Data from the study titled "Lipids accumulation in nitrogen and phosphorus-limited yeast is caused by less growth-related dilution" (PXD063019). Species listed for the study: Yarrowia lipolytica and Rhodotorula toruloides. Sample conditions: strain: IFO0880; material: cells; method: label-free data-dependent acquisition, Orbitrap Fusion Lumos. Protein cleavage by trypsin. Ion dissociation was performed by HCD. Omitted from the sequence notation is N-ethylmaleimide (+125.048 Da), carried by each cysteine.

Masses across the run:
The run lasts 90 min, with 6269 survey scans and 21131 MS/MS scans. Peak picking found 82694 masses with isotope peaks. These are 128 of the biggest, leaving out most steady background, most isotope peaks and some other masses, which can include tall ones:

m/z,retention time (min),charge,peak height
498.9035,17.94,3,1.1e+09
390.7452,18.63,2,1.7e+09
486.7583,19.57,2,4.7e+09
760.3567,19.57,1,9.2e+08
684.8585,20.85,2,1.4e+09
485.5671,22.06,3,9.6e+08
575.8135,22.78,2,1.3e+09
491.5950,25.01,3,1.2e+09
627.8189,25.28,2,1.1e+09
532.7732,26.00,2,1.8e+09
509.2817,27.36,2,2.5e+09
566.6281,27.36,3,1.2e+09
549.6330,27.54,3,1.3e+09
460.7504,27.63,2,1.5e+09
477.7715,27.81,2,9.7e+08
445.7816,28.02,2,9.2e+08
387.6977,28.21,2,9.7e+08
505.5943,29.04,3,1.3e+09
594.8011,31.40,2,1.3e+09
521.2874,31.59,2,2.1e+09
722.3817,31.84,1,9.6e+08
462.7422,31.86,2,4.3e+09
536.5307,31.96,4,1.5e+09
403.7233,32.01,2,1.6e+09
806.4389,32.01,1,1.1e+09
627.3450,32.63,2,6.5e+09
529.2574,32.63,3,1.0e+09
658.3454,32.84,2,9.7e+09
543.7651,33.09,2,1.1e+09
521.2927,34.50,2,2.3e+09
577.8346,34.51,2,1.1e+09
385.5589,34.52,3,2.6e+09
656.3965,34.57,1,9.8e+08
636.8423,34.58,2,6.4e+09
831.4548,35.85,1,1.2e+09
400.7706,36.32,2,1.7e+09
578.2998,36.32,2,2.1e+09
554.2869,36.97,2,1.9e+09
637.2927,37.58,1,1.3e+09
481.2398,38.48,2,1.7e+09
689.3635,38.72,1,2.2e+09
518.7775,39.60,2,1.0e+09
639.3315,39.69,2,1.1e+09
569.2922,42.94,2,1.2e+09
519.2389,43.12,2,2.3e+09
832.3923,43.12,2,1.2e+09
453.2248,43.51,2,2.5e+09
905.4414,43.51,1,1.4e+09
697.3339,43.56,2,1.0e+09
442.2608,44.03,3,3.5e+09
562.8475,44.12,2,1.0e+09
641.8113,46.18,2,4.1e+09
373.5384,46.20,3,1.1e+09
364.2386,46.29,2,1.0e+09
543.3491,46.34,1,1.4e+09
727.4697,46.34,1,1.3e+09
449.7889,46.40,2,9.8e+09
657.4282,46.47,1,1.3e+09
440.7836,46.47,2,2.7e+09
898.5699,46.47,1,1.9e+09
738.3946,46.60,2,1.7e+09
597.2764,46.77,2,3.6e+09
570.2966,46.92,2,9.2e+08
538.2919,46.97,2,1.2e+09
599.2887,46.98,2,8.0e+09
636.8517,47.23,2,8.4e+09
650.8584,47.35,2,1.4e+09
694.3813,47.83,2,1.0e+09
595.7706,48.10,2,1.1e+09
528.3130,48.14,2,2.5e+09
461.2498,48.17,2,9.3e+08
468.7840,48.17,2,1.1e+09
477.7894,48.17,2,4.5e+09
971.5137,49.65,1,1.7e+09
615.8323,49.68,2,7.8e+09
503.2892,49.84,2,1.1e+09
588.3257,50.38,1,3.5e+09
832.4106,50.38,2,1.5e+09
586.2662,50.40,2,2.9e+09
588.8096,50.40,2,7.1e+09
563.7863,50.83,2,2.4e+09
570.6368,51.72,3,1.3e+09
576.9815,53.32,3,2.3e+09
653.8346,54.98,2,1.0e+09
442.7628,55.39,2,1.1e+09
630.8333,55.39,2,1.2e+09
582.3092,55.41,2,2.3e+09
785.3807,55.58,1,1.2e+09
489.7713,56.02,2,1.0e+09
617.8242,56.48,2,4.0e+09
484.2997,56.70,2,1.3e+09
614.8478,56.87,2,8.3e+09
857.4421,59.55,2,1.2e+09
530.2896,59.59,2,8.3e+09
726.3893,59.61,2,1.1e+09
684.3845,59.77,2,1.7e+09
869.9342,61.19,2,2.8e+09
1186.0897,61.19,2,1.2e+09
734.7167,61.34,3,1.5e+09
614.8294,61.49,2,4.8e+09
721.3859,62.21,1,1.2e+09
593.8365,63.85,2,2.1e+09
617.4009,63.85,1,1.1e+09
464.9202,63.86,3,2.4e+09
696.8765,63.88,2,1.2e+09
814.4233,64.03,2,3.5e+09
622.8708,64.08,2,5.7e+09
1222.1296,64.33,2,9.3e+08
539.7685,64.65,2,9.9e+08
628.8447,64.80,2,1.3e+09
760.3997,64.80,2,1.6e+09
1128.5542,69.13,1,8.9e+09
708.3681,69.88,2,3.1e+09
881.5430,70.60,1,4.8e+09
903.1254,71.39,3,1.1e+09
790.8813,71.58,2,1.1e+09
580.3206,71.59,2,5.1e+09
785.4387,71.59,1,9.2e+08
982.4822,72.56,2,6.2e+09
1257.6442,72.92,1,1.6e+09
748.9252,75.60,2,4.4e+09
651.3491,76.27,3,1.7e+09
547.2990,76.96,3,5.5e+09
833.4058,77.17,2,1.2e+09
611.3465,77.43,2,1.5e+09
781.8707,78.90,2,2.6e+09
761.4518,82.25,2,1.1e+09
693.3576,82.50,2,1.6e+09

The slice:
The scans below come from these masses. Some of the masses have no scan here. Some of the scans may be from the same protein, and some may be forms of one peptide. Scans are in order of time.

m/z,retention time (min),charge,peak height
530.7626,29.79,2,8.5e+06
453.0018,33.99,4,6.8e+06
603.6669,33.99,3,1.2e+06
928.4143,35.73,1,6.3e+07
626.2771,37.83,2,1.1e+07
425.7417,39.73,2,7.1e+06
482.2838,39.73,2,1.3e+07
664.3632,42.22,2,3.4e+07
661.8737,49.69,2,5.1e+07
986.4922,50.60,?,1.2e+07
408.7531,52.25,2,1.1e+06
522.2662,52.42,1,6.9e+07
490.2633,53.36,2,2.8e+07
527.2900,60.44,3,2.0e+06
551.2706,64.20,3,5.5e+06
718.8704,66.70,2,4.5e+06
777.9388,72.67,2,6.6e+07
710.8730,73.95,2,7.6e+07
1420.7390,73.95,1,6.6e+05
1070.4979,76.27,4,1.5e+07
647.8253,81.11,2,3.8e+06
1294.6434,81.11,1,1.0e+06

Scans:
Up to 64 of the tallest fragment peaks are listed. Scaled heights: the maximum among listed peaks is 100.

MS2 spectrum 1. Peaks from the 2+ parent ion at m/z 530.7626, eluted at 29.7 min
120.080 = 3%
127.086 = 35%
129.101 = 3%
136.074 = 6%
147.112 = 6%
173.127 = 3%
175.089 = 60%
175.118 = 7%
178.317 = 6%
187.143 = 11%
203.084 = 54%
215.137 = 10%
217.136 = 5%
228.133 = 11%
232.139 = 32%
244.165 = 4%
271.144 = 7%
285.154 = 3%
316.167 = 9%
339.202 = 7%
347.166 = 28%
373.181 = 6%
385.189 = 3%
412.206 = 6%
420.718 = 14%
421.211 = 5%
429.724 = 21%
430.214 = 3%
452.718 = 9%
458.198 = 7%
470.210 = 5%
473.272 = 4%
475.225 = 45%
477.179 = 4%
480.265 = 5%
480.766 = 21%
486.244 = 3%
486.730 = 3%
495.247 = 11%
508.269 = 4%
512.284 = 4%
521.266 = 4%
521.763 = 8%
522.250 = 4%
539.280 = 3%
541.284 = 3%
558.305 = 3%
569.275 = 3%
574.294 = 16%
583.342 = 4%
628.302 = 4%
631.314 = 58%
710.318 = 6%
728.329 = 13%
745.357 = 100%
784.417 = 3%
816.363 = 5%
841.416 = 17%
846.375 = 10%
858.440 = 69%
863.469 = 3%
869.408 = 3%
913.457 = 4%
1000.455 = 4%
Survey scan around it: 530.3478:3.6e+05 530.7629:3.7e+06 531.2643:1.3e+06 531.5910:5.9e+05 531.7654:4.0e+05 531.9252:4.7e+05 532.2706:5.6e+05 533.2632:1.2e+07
Potential peptides:
  AMLNGVQN(+0.98)GR	0.99
Annotated peaks:
175.089	a2
175.118	y1
203.084	b2
228.133	internal LN
232.139	y2
285.154	internal LNG
316.167	b3
347.166	y3
373.181	y7^2
412.206	b4-H2O
421.211	y8-NH3^2
429.724	y8^2
430.214	b4
458.198	y4-NH3
470.210	b5-NH3
475.225	y4
486.730	y9-NH3^2
495.247	y9^2
521.763	precursor-H2O^2
522.250	precursor-NH3^2
569.275	b6-NH3
574.294	y5
631.314	y6
728.329	y7-NH3
745.357	y7
841.416	y8-NH3
858.440	y8

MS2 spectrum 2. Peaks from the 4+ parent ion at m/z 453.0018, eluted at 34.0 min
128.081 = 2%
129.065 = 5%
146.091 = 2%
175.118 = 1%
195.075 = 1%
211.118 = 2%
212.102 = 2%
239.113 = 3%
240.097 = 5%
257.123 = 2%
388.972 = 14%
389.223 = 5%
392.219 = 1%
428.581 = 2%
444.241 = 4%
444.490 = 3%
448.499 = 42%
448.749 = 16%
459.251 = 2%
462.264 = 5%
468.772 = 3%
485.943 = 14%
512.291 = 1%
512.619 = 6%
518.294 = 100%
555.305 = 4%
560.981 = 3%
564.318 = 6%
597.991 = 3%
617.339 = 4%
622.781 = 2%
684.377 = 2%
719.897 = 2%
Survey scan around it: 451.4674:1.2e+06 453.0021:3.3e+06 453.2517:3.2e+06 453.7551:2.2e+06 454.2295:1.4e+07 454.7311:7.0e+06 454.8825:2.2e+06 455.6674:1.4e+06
Potential peptides:
  QQPATRPLSGRPTFPR	0.99
Annotated peaks:
175.118	y1
239.113	b2-H2O
240.097	b2-NH3
257.123	b2
388.972	y14^4
389.223	y14^4 isotope
428.581	y11^3
448.499	precursor-H2O^4
448.749	precursor-NH3^4
459.251	y8^2
462.264	y12^3
485.943	y13^3
518.294	y14^3
560.981	y15^3
564.318	y10^2
617.339	y5
684.377	y12-NH3^2
719.897	y13-NH3^2

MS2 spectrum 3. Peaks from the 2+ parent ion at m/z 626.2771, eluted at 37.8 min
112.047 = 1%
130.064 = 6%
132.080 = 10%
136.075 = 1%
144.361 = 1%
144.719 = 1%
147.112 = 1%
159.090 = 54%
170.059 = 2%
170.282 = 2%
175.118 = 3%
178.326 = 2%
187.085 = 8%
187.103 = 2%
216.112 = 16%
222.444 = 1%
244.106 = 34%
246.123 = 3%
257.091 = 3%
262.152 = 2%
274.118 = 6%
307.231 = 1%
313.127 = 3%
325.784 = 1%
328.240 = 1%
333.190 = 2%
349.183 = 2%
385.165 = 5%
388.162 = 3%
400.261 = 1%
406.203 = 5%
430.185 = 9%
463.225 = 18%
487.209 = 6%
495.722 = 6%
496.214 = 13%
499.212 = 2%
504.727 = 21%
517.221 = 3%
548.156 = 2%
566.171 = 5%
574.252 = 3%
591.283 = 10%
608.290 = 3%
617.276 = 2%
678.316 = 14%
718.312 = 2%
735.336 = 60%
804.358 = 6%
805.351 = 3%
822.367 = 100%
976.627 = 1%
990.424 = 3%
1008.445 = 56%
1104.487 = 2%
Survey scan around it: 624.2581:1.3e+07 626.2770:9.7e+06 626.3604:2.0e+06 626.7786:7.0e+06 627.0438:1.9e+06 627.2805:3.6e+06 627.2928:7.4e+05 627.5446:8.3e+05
Potential peptides:
  GWWSGSQGGSSR	0.99
Annotated peaks:
159.090	Imm-W
175.118	y1
216.112	a2
244.106	b2
246.123	internal WS-CO
262.152	y2
274.118	internal WS
349.183	y3
406.203	y4
430.185	b3
463.225	y5
495.722	y10-H2O^2
496.214	y10-NH3^2
499.212	b4-H2O
504.727	y10^2
517.221	b4
591.283	y6
617.276	precursor-H2O^2
678.316	y7
718.312	y8-NH3
735.336	y8
804.358	y9-H2O
822.367	y9
1008.445	y10

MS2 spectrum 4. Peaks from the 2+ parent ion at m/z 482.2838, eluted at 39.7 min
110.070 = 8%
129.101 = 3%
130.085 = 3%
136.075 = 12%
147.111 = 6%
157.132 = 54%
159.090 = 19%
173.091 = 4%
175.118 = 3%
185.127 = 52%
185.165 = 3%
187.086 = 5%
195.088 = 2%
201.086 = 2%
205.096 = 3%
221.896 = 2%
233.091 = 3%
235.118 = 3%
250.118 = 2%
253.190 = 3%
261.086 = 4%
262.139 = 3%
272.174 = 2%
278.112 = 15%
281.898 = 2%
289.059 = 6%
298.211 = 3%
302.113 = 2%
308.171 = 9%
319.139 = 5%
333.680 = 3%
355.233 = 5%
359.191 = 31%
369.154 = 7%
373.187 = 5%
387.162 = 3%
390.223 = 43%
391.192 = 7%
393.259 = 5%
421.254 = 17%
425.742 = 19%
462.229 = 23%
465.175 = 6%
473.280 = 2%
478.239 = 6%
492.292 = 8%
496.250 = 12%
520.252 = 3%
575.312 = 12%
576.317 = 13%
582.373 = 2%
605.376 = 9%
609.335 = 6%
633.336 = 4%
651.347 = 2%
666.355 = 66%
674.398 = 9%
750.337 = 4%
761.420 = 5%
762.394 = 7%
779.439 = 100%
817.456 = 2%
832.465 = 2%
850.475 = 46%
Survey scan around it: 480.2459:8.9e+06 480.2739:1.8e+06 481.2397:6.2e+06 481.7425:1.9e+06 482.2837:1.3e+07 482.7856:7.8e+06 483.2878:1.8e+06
Potential peptides:
  LALGLHPDK	0.99
Annotated peaks:
110.070	Imm-H
129.101	y1-H2O
130.085	y1-NH3
147.111	y1
157.132	a2
185.127	b2
235.118	internal HP
262.139	y2
298.211	b3
308.171	internal GLH
333.680	y6^2
355.233	b4
359.191	y3
390.223	y7^2
421.254	internal LGLH
425.742	y8^2
473.280	precursor-H2O^2
478.239	y4-H2O
496.250	y4
605.376	b6
609.335	y5
666.355	y6
779.439	y7
817.456	b8
832.465	y8-H2O
850.475	y8

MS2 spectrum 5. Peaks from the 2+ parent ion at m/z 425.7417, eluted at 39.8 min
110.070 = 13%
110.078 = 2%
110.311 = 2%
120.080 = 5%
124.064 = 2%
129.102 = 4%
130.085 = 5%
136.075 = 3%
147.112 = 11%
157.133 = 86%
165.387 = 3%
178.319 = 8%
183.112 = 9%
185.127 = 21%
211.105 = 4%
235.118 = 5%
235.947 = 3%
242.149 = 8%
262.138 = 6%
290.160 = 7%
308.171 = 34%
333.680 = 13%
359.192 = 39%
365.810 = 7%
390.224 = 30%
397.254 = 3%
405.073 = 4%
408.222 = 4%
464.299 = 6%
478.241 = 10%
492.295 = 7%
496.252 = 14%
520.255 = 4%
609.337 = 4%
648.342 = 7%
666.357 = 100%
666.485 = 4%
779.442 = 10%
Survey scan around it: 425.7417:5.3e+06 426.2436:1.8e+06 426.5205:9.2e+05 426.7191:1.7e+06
Against scan 4, this peptide measures about 113.08 Da lighter. The two peak together, so the shorter may have broken off the longer in the ion source. Shared peaks include scan 4's y2, y3, y4, y5, y6, y6^2, y7 and y7^2. Moved by the same mass: that scan's b3 to 185.127 (b2 here), b4 to 242.149 (b3 here), b6 to 492.295 (b5 here).
Potential peptides:
  ALGLHPDK	0.99
Annotated peaks:
110.070	Imm-H
129.102	y1-H2O
130.085	y1-NH3
147.112	y1
157.133	a2
185.127	b2
235.118	internal HP
242.149	b3
262.138	y2
308.171	internal GLH
333.680	y6^2
359.192	y3
390.224	y7^2
464.299	a5
478.241	y4-H2O
492.295	b5
496.252	y4
609.337	y5
648.342	y6-H2O
666.357	y6
779.442	y7

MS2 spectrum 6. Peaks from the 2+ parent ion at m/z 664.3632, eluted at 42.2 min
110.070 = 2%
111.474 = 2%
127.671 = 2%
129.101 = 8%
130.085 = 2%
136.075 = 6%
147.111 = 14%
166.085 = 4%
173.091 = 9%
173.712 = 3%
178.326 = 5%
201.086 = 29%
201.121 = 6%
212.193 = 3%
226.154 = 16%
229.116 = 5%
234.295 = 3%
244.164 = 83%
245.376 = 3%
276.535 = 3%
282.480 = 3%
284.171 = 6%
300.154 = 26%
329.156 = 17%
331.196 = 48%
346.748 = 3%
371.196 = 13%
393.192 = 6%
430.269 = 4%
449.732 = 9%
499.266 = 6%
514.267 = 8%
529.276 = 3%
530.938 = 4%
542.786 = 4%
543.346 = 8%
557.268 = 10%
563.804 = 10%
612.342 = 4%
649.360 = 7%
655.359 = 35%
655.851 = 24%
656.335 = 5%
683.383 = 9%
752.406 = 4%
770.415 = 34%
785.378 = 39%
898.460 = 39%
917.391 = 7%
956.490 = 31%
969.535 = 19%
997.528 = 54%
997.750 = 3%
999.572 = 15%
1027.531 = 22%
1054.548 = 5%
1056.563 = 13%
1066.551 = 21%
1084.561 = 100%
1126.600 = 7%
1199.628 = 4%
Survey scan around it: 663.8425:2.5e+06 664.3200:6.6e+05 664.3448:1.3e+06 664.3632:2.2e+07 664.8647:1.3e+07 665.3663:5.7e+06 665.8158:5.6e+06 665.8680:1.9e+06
Potential peptides:
  RGDVEVELVSPK	0.99
Annotated peaks:
129.101	y1-H2O
130.085	y1-NH3
147.111	y1
201.121	internal VE-CO
226.154	y2-H2O
229.116	internal VE
244.164	y2
329.156	b3
331.196	y3
393.192	b7^2
430.269	y4
449.732	b8^2
499.266	b9^2
529.276	a5
542.786	b10^2
543.346	y5
557.268	b5
655.359	precursor-H2O^2
655.851	precursor-NH3^2
656.335	b6
785.378	b7
898.460	b8
969.535	a9
997.528	b9
999.572	y9
1056.563	a10
1066.551	b10-H2O
1084.561	b10

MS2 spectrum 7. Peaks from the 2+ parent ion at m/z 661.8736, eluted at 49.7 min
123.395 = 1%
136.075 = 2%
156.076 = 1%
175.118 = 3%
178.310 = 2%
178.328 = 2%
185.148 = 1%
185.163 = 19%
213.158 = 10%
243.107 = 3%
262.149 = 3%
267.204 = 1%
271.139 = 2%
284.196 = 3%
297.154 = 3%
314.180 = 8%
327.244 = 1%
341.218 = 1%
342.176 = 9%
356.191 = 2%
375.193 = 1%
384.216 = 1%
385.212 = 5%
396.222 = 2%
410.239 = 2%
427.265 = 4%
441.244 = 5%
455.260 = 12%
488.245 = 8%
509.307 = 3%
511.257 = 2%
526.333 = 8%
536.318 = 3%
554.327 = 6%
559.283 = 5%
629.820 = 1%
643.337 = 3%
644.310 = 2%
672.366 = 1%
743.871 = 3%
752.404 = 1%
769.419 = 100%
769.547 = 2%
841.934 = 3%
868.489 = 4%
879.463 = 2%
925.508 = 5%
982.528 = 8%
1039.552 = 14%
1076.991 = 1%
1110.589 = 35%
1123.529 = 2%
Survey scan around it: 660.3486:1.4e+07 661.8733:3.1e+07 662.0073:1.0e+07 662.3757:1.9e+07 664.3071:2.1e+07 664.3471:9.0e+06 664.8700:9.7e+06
Potential peptides:
  LVAGGGVPLAPESR	0.99
Annotated peaks:
175.118	y1
185.163	a2
213.158	b2
243.107	internal AGGG
262.149	y2
271.139	internal GGGV
284.196	b3
341.218	b4
385.212	y7^2
427.265	a6
455.260	b6
488.245	y4
526.333	a7
536.318	b7-H2O
554.327	b7
559.283	y5
672.366	y6
769.419	y7
868.489	y8
925.508	y9
982.528	y10
1039.552	y11
1110.589	y12

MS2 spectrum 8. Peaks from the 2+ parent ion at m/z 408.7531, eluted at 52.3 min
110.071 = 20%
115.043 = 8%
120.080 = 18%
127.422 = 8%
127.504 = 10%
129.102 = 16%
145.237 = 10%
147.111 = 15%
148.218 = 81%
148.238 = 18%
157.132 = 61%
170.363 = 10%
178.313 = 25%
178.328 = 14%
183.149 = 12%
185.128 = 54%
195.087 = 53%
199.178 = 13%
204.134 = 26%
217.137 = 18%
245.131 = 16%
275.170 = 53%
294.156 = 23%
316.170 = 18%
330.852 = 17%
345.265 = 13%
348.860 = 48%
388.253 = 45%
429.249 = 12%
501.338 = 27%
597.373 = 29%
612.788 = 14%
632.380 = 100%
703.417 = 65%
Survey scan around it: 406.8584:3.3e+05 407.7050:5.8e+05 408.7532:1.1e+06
Potential peptides:
  LAMLIAGK	0.99
Annotated peaks:
129.102	y1-H2O
147.111	y1
157.132	a2
185.128	b2
204.134	y2
217.137	internal ML-CO
245.131	internal ML
275.170	y3
316.170	b3
388.253	y4
429.249	b4
501.338	y5
632.380	y6
703.417	y7

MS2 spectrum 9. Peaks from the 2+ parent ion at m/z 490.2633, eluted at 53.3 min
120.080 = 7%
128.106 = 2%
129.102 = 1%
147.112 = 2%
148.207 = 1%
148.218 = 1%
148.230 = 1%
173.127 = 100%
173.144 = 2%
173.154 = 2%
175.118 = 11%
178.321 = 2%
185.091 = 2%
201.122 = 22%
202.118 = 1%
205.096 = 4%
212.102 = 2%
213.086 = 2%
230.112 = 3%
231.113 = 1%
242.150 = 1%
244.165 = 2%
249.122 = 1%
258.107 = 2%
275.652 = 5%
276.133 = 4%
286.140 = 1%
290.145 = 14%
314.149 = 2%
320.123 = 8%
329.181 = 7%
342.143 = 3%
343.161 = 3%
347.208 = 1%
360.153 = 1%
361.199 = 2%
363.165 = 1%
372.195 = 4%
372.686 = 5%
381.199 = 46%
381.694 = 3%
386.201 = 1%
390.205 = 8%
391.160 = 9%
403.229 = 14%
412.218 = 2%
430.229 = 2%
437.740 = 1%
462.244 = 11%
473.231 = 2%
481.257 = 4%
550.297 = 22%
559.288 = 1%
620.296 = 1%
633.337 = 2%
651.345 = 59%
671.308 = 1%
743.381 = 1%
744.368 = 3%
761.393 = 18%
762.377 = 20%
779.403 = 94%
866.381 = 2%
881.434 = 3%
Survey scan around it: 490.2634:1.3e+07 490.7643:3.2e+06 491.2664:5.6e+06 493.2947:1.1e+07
Potential peptides:
  SIQTFLDR	0.99
Annotated peaks:
120.080	Imm-F
173.127	a2
175.118	y1
201.122	b2
202.118	internal QT-CO
212.102	internal QT-H2O
230.112	internal QT
231.113	internal TF-H2O
242.150	internal IQ
249.122	internal TF
275.652	y4^2
290.145	y2
329.181	b3
381.199	y6-H2O^2
381.694	y6-NH3^2
386.201	y3-NH3
390.205	y6^2
403.229	y3
412.218	b4-H2O
430.229	b4
437.740	y7-H2O^2
481.257	precursor-H2O^2
550.297	y4
559.288	b5-H2O
633.337	y5-H2O
651.345	y5
761.393	y6-H2O
762.377	y6-NH3
779.403	y6

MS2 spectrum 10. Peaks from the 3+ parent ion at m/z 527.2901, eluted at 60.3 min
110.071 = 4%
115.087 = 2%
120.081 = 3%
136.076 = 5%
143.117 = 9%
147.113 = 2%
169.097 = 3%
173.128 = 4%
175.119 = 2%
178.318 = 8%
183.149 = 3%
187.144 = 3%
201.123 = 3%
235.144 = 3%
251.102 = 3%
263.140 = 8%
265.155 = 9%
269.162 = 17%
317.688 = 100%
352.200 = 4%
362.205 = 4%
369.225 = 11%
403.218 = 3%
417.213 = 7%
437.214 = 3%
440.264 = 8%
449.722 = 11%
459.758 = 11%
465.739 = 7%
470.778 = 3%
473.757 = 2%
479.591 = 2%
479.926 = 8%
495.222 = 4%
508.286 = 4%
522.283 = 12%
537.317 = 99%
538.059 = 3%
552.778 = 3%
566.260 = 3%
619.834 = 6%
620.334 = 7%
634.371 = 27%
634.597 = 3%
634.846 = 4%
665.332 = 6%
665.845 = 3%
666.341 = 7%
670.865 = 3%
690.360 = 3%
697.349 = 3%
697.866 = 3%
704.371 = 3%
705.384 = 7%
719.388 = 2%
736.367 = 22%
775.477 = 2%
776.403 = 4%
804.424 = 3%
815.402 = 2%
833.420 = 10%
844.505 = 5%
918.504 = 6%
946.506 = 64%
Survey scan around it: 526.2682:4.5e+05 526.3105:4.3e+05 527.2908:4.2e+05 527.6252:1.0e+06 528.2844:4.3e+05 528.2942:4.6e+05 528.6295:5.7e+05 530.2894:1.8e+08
Potential peptides:
  GLEDLHAPLPPAPPR	0.99
Annotated peaks:
110.071	Imm-H
143.117	a2
169.097	internal AP
175.119	y1
269.162	y5^2
317.688	y6^2
352.200	y3-NH3
369.225	y3
417.213	b8^2
437.214	internal DLHA
440.264	y4
473.757	b9^2
495.222	internal EDLH
508.286	y14^3
522.283	b10^2
537.317	y5
634.371	y6
665.332	b6
705.384	y13^2
736.367	b7
815.402	b8-H2O
833.420	b8
844.505	y8
918.504	a9
946.506	b9

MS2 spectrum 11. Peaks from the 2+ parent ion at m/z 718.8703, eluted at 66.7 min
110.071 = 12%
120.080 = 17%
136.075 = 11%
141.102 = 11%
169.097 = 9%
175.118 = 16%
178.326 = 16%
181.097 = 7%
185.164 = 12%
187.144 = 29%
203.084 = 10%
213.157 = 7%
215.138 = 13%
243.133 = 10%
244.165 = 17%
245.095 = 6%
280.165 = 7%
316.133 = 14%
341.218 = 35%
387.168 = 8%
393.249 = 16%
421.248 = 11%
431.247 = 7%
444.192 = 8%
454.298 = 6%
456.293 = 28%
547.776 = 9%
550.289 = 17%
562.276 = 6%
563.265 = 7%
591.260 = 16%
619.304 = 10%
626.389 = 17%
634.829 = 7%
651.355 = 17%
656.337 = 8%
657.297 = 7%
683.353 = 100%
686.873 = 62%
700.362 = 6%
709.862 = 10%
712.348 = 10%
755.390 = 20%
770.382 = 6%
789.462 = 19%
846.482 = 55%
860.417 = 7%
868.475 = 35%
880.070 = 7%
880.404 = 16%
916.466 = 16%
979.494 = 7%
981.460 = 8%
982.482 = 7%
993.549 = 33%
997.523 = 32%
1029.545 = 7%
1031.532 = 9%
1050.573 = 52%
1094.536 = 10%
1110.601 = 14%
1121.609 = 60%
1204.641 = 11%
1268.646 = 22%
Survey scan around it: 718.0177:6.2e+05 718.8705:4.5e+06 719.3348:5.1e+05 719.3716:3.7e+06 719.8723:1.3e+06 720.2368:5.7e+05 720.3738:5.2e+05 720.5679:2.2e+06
Potential peptides:
  APM(+15.99)AGFGYGLPIAR	0.99
Annotated peaks:
120.080	Imm-F
136.075	Imm-Y
141.102	a2
169.097	b2
175.118	y1
245.095	internal PM(+15.99)
316.133	b3
387.168	b4
444.192	b5
456.293	y4
563.265	a6
591.260	b6
634.829	y12^2
651.355	y13-CH4SO^2
683.353	y13^2
686.873	precursor-CH4SO^2
709.862	precursor-H2O^2
789.462	y7
846.482	y8
993.549	y9
1050.573	y10
1121.609	y11
1204.641	y12-CH4SO
1268.646	y12

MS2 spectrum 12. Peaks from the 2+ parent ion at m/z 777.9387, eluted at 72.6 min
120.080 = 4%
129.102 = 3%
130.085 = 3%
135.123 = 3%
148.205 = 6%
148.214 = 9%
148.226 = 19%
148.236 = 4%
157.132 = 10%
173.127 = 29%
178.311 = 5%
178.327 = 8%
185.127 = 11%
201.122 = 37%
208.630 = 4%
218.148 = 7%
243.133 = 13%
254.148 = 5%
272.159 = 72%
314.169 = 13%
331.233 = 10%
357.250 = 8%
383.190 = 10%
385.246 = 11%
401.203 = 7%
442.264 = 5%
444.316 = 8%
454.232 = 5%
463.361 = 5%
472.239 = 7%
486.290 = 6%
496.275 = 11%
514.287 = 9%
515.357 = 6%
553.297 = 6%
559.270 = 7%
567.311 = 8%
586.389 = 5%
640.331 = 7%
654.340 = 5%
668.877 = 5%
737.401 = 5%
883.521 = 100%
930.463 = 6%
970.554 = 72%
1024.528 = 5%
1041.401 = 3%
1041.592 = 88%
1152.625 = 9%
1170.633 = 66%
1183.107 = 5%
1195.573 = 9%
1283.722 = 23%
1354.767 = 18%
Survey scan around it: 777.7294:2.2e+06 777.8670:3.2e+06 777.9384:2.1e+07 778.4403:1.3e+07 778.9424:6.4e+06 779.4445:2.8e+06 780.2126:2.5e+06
Potential peptides:
  SIALEASPEAAALLAK	0.65
  SIALEASPEAAALIAK	0.35
The sequence fits with Ile and with Leu.
Annotated peaks for the leading candidate:
129.102	y1-H2O
130.085	y1-NH3
157.132	internal IA-CO
173.127	a2
185.127	internal IA
201.122	b2
218.148	y2
243.133	internal LE
254.148	b3-H2O
272.159	b3
314.169	internal ALE
331.233	y3
357.250	a4
385.246	b4
401.203	internal LEAS
442.264	y9^2
444.316	y4
486.290	a5
496.275	b5-H2O
514.287	b5
515.357	y5
553.297	internal PEAAAL
567.311	b6-H2O
586.389	y6
654.340	b7-H2O
668.877	y14-H2O^2
883.521	y9
970.554	y10
1041.592	y11
1152.625	y12-H2O
1170.633	y12
1283.722	y13
1354.767	y14

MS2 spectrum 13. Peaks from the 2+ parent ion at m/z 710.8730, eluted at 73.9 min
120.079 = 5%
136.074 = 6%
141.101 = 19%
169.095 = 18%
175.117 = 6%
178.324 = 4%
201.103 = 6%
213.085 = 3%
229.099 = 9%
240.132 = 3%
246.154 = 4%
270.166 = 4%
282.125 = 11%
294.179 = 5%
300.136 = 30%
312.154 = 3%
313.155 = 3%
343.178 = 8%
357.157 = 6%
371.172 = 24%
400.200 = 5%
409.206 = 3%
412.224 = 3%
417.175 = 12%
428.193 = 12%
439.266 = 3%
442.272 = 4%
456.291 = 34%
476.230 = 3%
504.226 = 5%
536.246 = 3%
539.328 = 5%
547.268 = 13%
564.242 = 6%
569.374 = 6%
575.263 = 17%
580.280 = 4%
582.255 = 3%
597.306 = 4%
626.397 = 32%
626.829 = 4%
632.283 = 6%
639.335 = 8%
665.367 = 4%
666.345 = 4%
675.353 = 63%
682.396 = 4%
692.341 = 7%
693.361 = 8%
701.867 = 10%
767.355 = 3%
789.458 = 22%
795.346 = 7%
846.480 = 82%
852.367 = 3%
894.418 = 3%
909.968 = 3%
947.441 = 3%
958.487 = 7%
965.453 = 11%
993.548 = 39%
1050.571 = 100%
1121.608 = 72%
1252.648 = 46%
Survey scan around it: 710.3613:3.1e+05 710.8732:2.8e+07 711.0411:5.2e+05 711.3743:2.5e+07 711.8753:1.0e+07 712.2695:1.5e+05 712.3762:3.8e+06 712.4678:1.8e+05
Against scan 11, the neutral mass is about 15.99 Da lighter. Shared peaks include that scan's b2, y1, y4, y7, y8, y9, y10 and y11. Shifted by that mass: scan 11's b3 to 300.136, b4 to 371.172, b5 to 428.193, b6 to 575.263, y12 to 1252.648.
Potential peptides:
  APMAGFGYGLPIAR	0.99
Annotated peaks:
120.079	Imm-F
136.074	Imm-Y
141.101	a2
169.095	b2
175.117	y1
201.103	internal PM-CO
229.099	internal PM
246.154	y2
282.125	b3-H2O
300.136	b3
343.178	a4
357.157	internal PMAG
371.172	b4
400.200	a5
428.193	b5
439.266	y4-NH3
456.291	y4
504.226	internal PMAGF
547.268	a6
569.374	y5
575.263	b6
626.397	y6
626.829	y12^2
632.283	b7
675.353	y13^2
701.867	precursor-H2O^2
767.355	a8
789.458	y7
795.346	b8
846.480	y8
852.367	b9
947.441	b10-H2O
965.453	b10
993.548	y9
1050.571	y10
1121.608	y11
1252.648	y12

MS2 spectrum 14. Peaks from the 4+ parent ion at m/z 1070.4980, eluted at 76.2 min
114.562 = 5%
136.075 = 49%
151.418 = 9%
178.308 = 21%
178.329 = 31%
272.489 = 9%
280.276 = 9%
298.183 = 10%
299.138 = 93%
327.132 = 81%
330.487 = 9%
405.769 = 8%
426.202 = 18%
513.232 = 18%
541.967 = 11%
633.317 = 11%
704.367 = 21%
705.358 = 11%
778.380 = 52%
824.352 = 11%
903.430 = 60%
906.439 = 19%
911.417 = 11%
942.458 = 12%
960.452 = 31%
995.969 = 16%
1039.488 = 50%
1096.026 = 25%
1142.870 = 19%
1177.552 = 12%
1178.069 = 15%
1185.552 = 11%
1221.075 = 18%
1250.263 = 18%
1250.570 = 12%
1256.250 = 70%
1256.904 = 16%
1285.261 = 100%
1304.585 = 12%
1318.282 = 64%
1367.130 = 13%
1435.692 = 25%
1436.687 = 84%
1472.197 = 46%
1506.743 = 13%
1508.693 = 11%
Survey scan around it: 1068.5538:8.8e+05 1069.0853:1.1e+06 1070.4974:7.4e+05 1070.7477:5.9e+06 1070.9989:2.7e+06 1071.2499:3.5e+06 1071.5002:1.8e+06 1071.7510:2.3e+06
Potential peptides:
  YYVSPDQFAQHPLYESYLSANPSLGFSSSHQPGSAQYR	0.90
Annotated peaks:
136.075	Imm-Y
299.138	a2
327.132	b2
426.202	b3
513.232	b4
778.380	y7
903.430	y17^2
906.439	y8
960.452	y18^2
995.969	y19^2
1039.488	y20^2
1096.026	y21^2
1142.870	y31^3
1177.552	y22^2
1185.552	y32^3
1221.075	y23^2
1256.250	y34^3
1285.261	y35^3
1304.585	y12
1318.282	y36^3
1367.130	y25^2
1472.197	y27^2
1508.693	y14

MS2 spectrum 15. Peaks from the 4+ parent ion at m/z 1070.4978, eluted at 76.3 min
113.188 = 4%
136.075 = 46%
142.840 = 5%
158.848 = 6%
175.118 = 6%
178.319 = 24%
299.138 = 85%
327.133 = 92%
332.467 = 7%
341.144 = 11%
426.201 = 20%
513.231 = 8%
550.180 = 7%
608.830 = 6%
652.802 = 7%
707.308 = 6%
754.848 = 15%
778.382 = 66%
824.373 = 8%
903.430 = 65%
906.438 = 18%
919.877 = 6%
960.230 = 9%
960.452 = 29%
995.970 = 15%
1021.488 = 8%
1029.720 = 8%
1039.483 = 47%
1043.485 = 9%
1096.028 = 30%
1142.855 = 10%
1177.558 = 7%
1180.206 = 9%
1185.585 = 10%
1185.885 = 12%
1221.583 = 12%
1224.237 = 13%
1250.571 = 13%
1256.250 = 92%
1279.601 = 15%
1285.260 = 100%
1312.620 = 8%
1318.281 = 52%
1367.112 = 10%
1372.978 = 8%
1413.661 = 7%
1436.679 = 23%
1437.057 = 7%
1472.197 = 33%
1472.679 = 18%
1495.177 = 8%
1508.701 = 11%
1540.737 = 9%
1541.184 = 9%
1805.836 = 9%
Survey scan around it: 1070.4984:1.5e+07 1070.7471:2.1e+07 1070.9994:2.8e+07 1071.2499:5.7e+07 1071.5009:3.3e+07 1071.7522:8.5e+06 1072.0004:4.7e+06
The same precursor as scan 14 and at about the same time. The peaks in common include scan 14's y21^2, y22^2, y25^2, y27^2, y31^3, y34^3, y35^3 and y36^3.
Potential peptides:
  YYVSPDQFAQHPLYESYLSANPSLGFSSSHQPGSAQYR	0.99
Annotated peaks:
136.075	Imm-Y
175.118	y1
299.138	a2
327.133	b2
341.144	internal PDQ
426.201	b3
513.231	b4
652.802	y12^2
707.308	b6-H2O
754.848	y14^2
778.382	y7
903.430	y17^2
906.438	y8
960.452	y18^2
995.970	y19^2
1039.483	y20^2
1043.485	y9
1096.028	y21^2
1142.855	y31^3
1177.558	y22^2
1256.250	y34^3
1285.260	y35^3
1318.281	y36^3
1367.112	y25^2
1472.197	y27^2
1508.701	y14
1540.737	y28^2
1805.836	y17

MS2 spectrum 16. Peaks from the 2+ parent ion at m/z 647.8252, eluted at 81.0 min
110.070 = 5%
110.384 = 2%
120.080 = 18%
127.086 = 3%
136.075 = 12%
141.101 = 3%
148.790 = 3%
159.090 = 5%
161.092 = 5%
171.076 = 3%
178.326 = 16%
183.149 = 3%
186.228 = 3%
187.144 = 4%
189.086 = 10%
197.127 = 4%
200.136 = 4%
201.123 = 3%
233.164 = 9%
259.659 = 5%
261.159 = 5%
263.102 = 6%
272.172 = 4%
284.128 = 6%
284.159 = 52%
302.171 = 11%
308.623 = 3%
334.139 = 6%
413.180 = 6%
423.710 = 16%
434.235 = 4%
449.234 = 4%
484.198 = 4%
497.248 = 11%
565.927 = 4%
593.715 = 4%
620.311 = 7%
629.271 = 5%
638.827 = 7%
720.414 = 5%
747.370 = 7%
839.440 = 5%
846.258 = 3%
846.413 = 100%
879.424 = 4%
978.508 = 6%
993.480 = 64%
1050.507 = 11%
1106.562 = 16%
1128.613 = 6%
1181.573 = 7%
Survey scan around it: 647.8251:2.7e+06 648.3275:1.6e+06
Potential peptides:
  STIFPEWWTK	0.99
Annotated peaks:
120.080	Imm-F
159.090	Imm-W
161.092	a2
171.076	b2-H2O
189.086	b2
233.164	internal IF-CO
261.159	internal IF
284.159	b3-H2O
302.171	b3
413.180	internal PEW
423.710	y6^2
434.235	y3
449.234	b4
497.248	y7^2
620.311	y4
638.827	precursor-H2O^2
846.413	y6
993.480	y7
1106.562	y8

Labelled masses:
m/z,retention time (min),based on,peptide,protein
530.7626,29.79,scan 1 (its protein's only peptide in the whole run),AMLNGVQN(+0.98)GR,Putative Kex protein (A0A0K3CGF7) (rests on one peptide)
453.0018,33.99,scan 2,QQPATRPLSGRPTFPR,FGENESH: predicted gene_12.182 protein (A0A0K3CSJ5)
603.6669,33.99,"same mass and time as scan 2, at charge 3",QQPATRPLSGRPTFPR,FGENESH: predicted gene_12.182 protein (A0A0K3CSJ5)
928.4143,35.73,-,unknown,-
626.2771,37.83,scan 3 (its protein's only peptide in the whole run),GWWSGSQGGSSR,RHTO0S22e02124g1_1 (A0A061BGG2) (rests on one peptide)
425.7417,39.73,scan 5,ALGLHPDK,J domain-containing protein (A0A2T0AEZ5)
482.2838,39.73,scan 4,LALGLHPDK,J domain-containing protein (A0A2T0AEZ5)
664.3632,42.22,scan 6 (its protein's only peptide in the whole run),RGDVEVELVSPK,Putative Kex protein (A0A0K3CGF7) (rests on one peptide)
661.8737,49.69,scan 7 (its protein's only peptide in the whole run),LVAGGGVPLAPESR,FGENESH: predicted gene_17.98 protein (A0A0K3CP42) (rests on one peptide)
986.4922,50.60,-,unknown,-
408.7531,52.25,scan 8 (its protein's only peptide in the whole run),LAMLIAGK,BY PROTMAP: gi|647402794|emb|CDR48995.1| RHTO0S22e00870g1_1 [Rhodosporidium toruloides] (A0A0K3CN26) (rests on one peptide)
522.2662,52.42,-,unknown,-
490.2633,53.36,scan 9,SIQTFLDR,Protein-serine/threonine kinase (A0A2T0A387)
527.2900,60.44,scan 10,GLEDLHAPLPPAPPR,FGENESH: predicted gene_12.182 protein (A0A0K3CSJ5)
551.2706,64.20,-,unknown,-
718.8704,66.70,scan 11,APM(+15.99)AGFGYGLPIAR,Protein-serine/threonine kinase (A0A2T0A387)
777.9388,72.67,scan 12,SIALEASPEAAALLAK (I or L uncertain),J domain-containing protein (A0A2T0AEZ5)
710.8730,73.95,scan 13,APMAGFGYGLPIAR,Protein-serine/threonine kinase (A0A2T0A387)
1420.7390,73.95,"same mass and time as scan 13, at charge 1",APMAGFGYGLPIAR,Protein-serine/threonine kinase (A0A2T0A387)
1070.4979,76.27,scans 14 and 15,YYVSPDQFAQHPLYESYLSANPSLGFSSSHQPGSAQYR,J domain-containing protein (A0A2T0AEZ5)
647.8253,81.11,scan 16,STIFPEWWTK,FGENESH: predicted gene_12.182 protein (A0A0K3CSJ5)
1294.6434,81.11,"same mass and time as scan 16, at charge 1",STIFPEWWTK,FGENESH: predicted gene_12.182 protein (A0A0K3CSJ5)

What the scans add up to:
- Scans 1 and 6: 2 peptides of Putative Kex protein (FGENESH: predicted gene_7.289, A0A0K3CGF7). These scans cover residues 399-408 and 631-642 of its 986 residues.
- Scans 2, 10 and 16: 3 peptides of FGENESH: predicted gene_12.182 protein (FGENESH: predicted gene_12.182, A0A0K3CSJ5). These scans cover residues 4-19, 241-255 and 994-1003 of its 1091 residues.
- Scans 4, 5, 12, 14 and 15: 4 peptides of J domain-containing protein (AAT19DRAFT_11981, A0A2T0AEZ5). These scans cover residues 34-49, 150-158 and 350-387 of its 498 residues.
- Scans 9, 11 and 13: 2 peptides of Protein-serine/threonine kinase (AAT19DRAFT_16402, A0A2T0A387). These scans cover residues 208-215 and 379-392 of its 446 residues.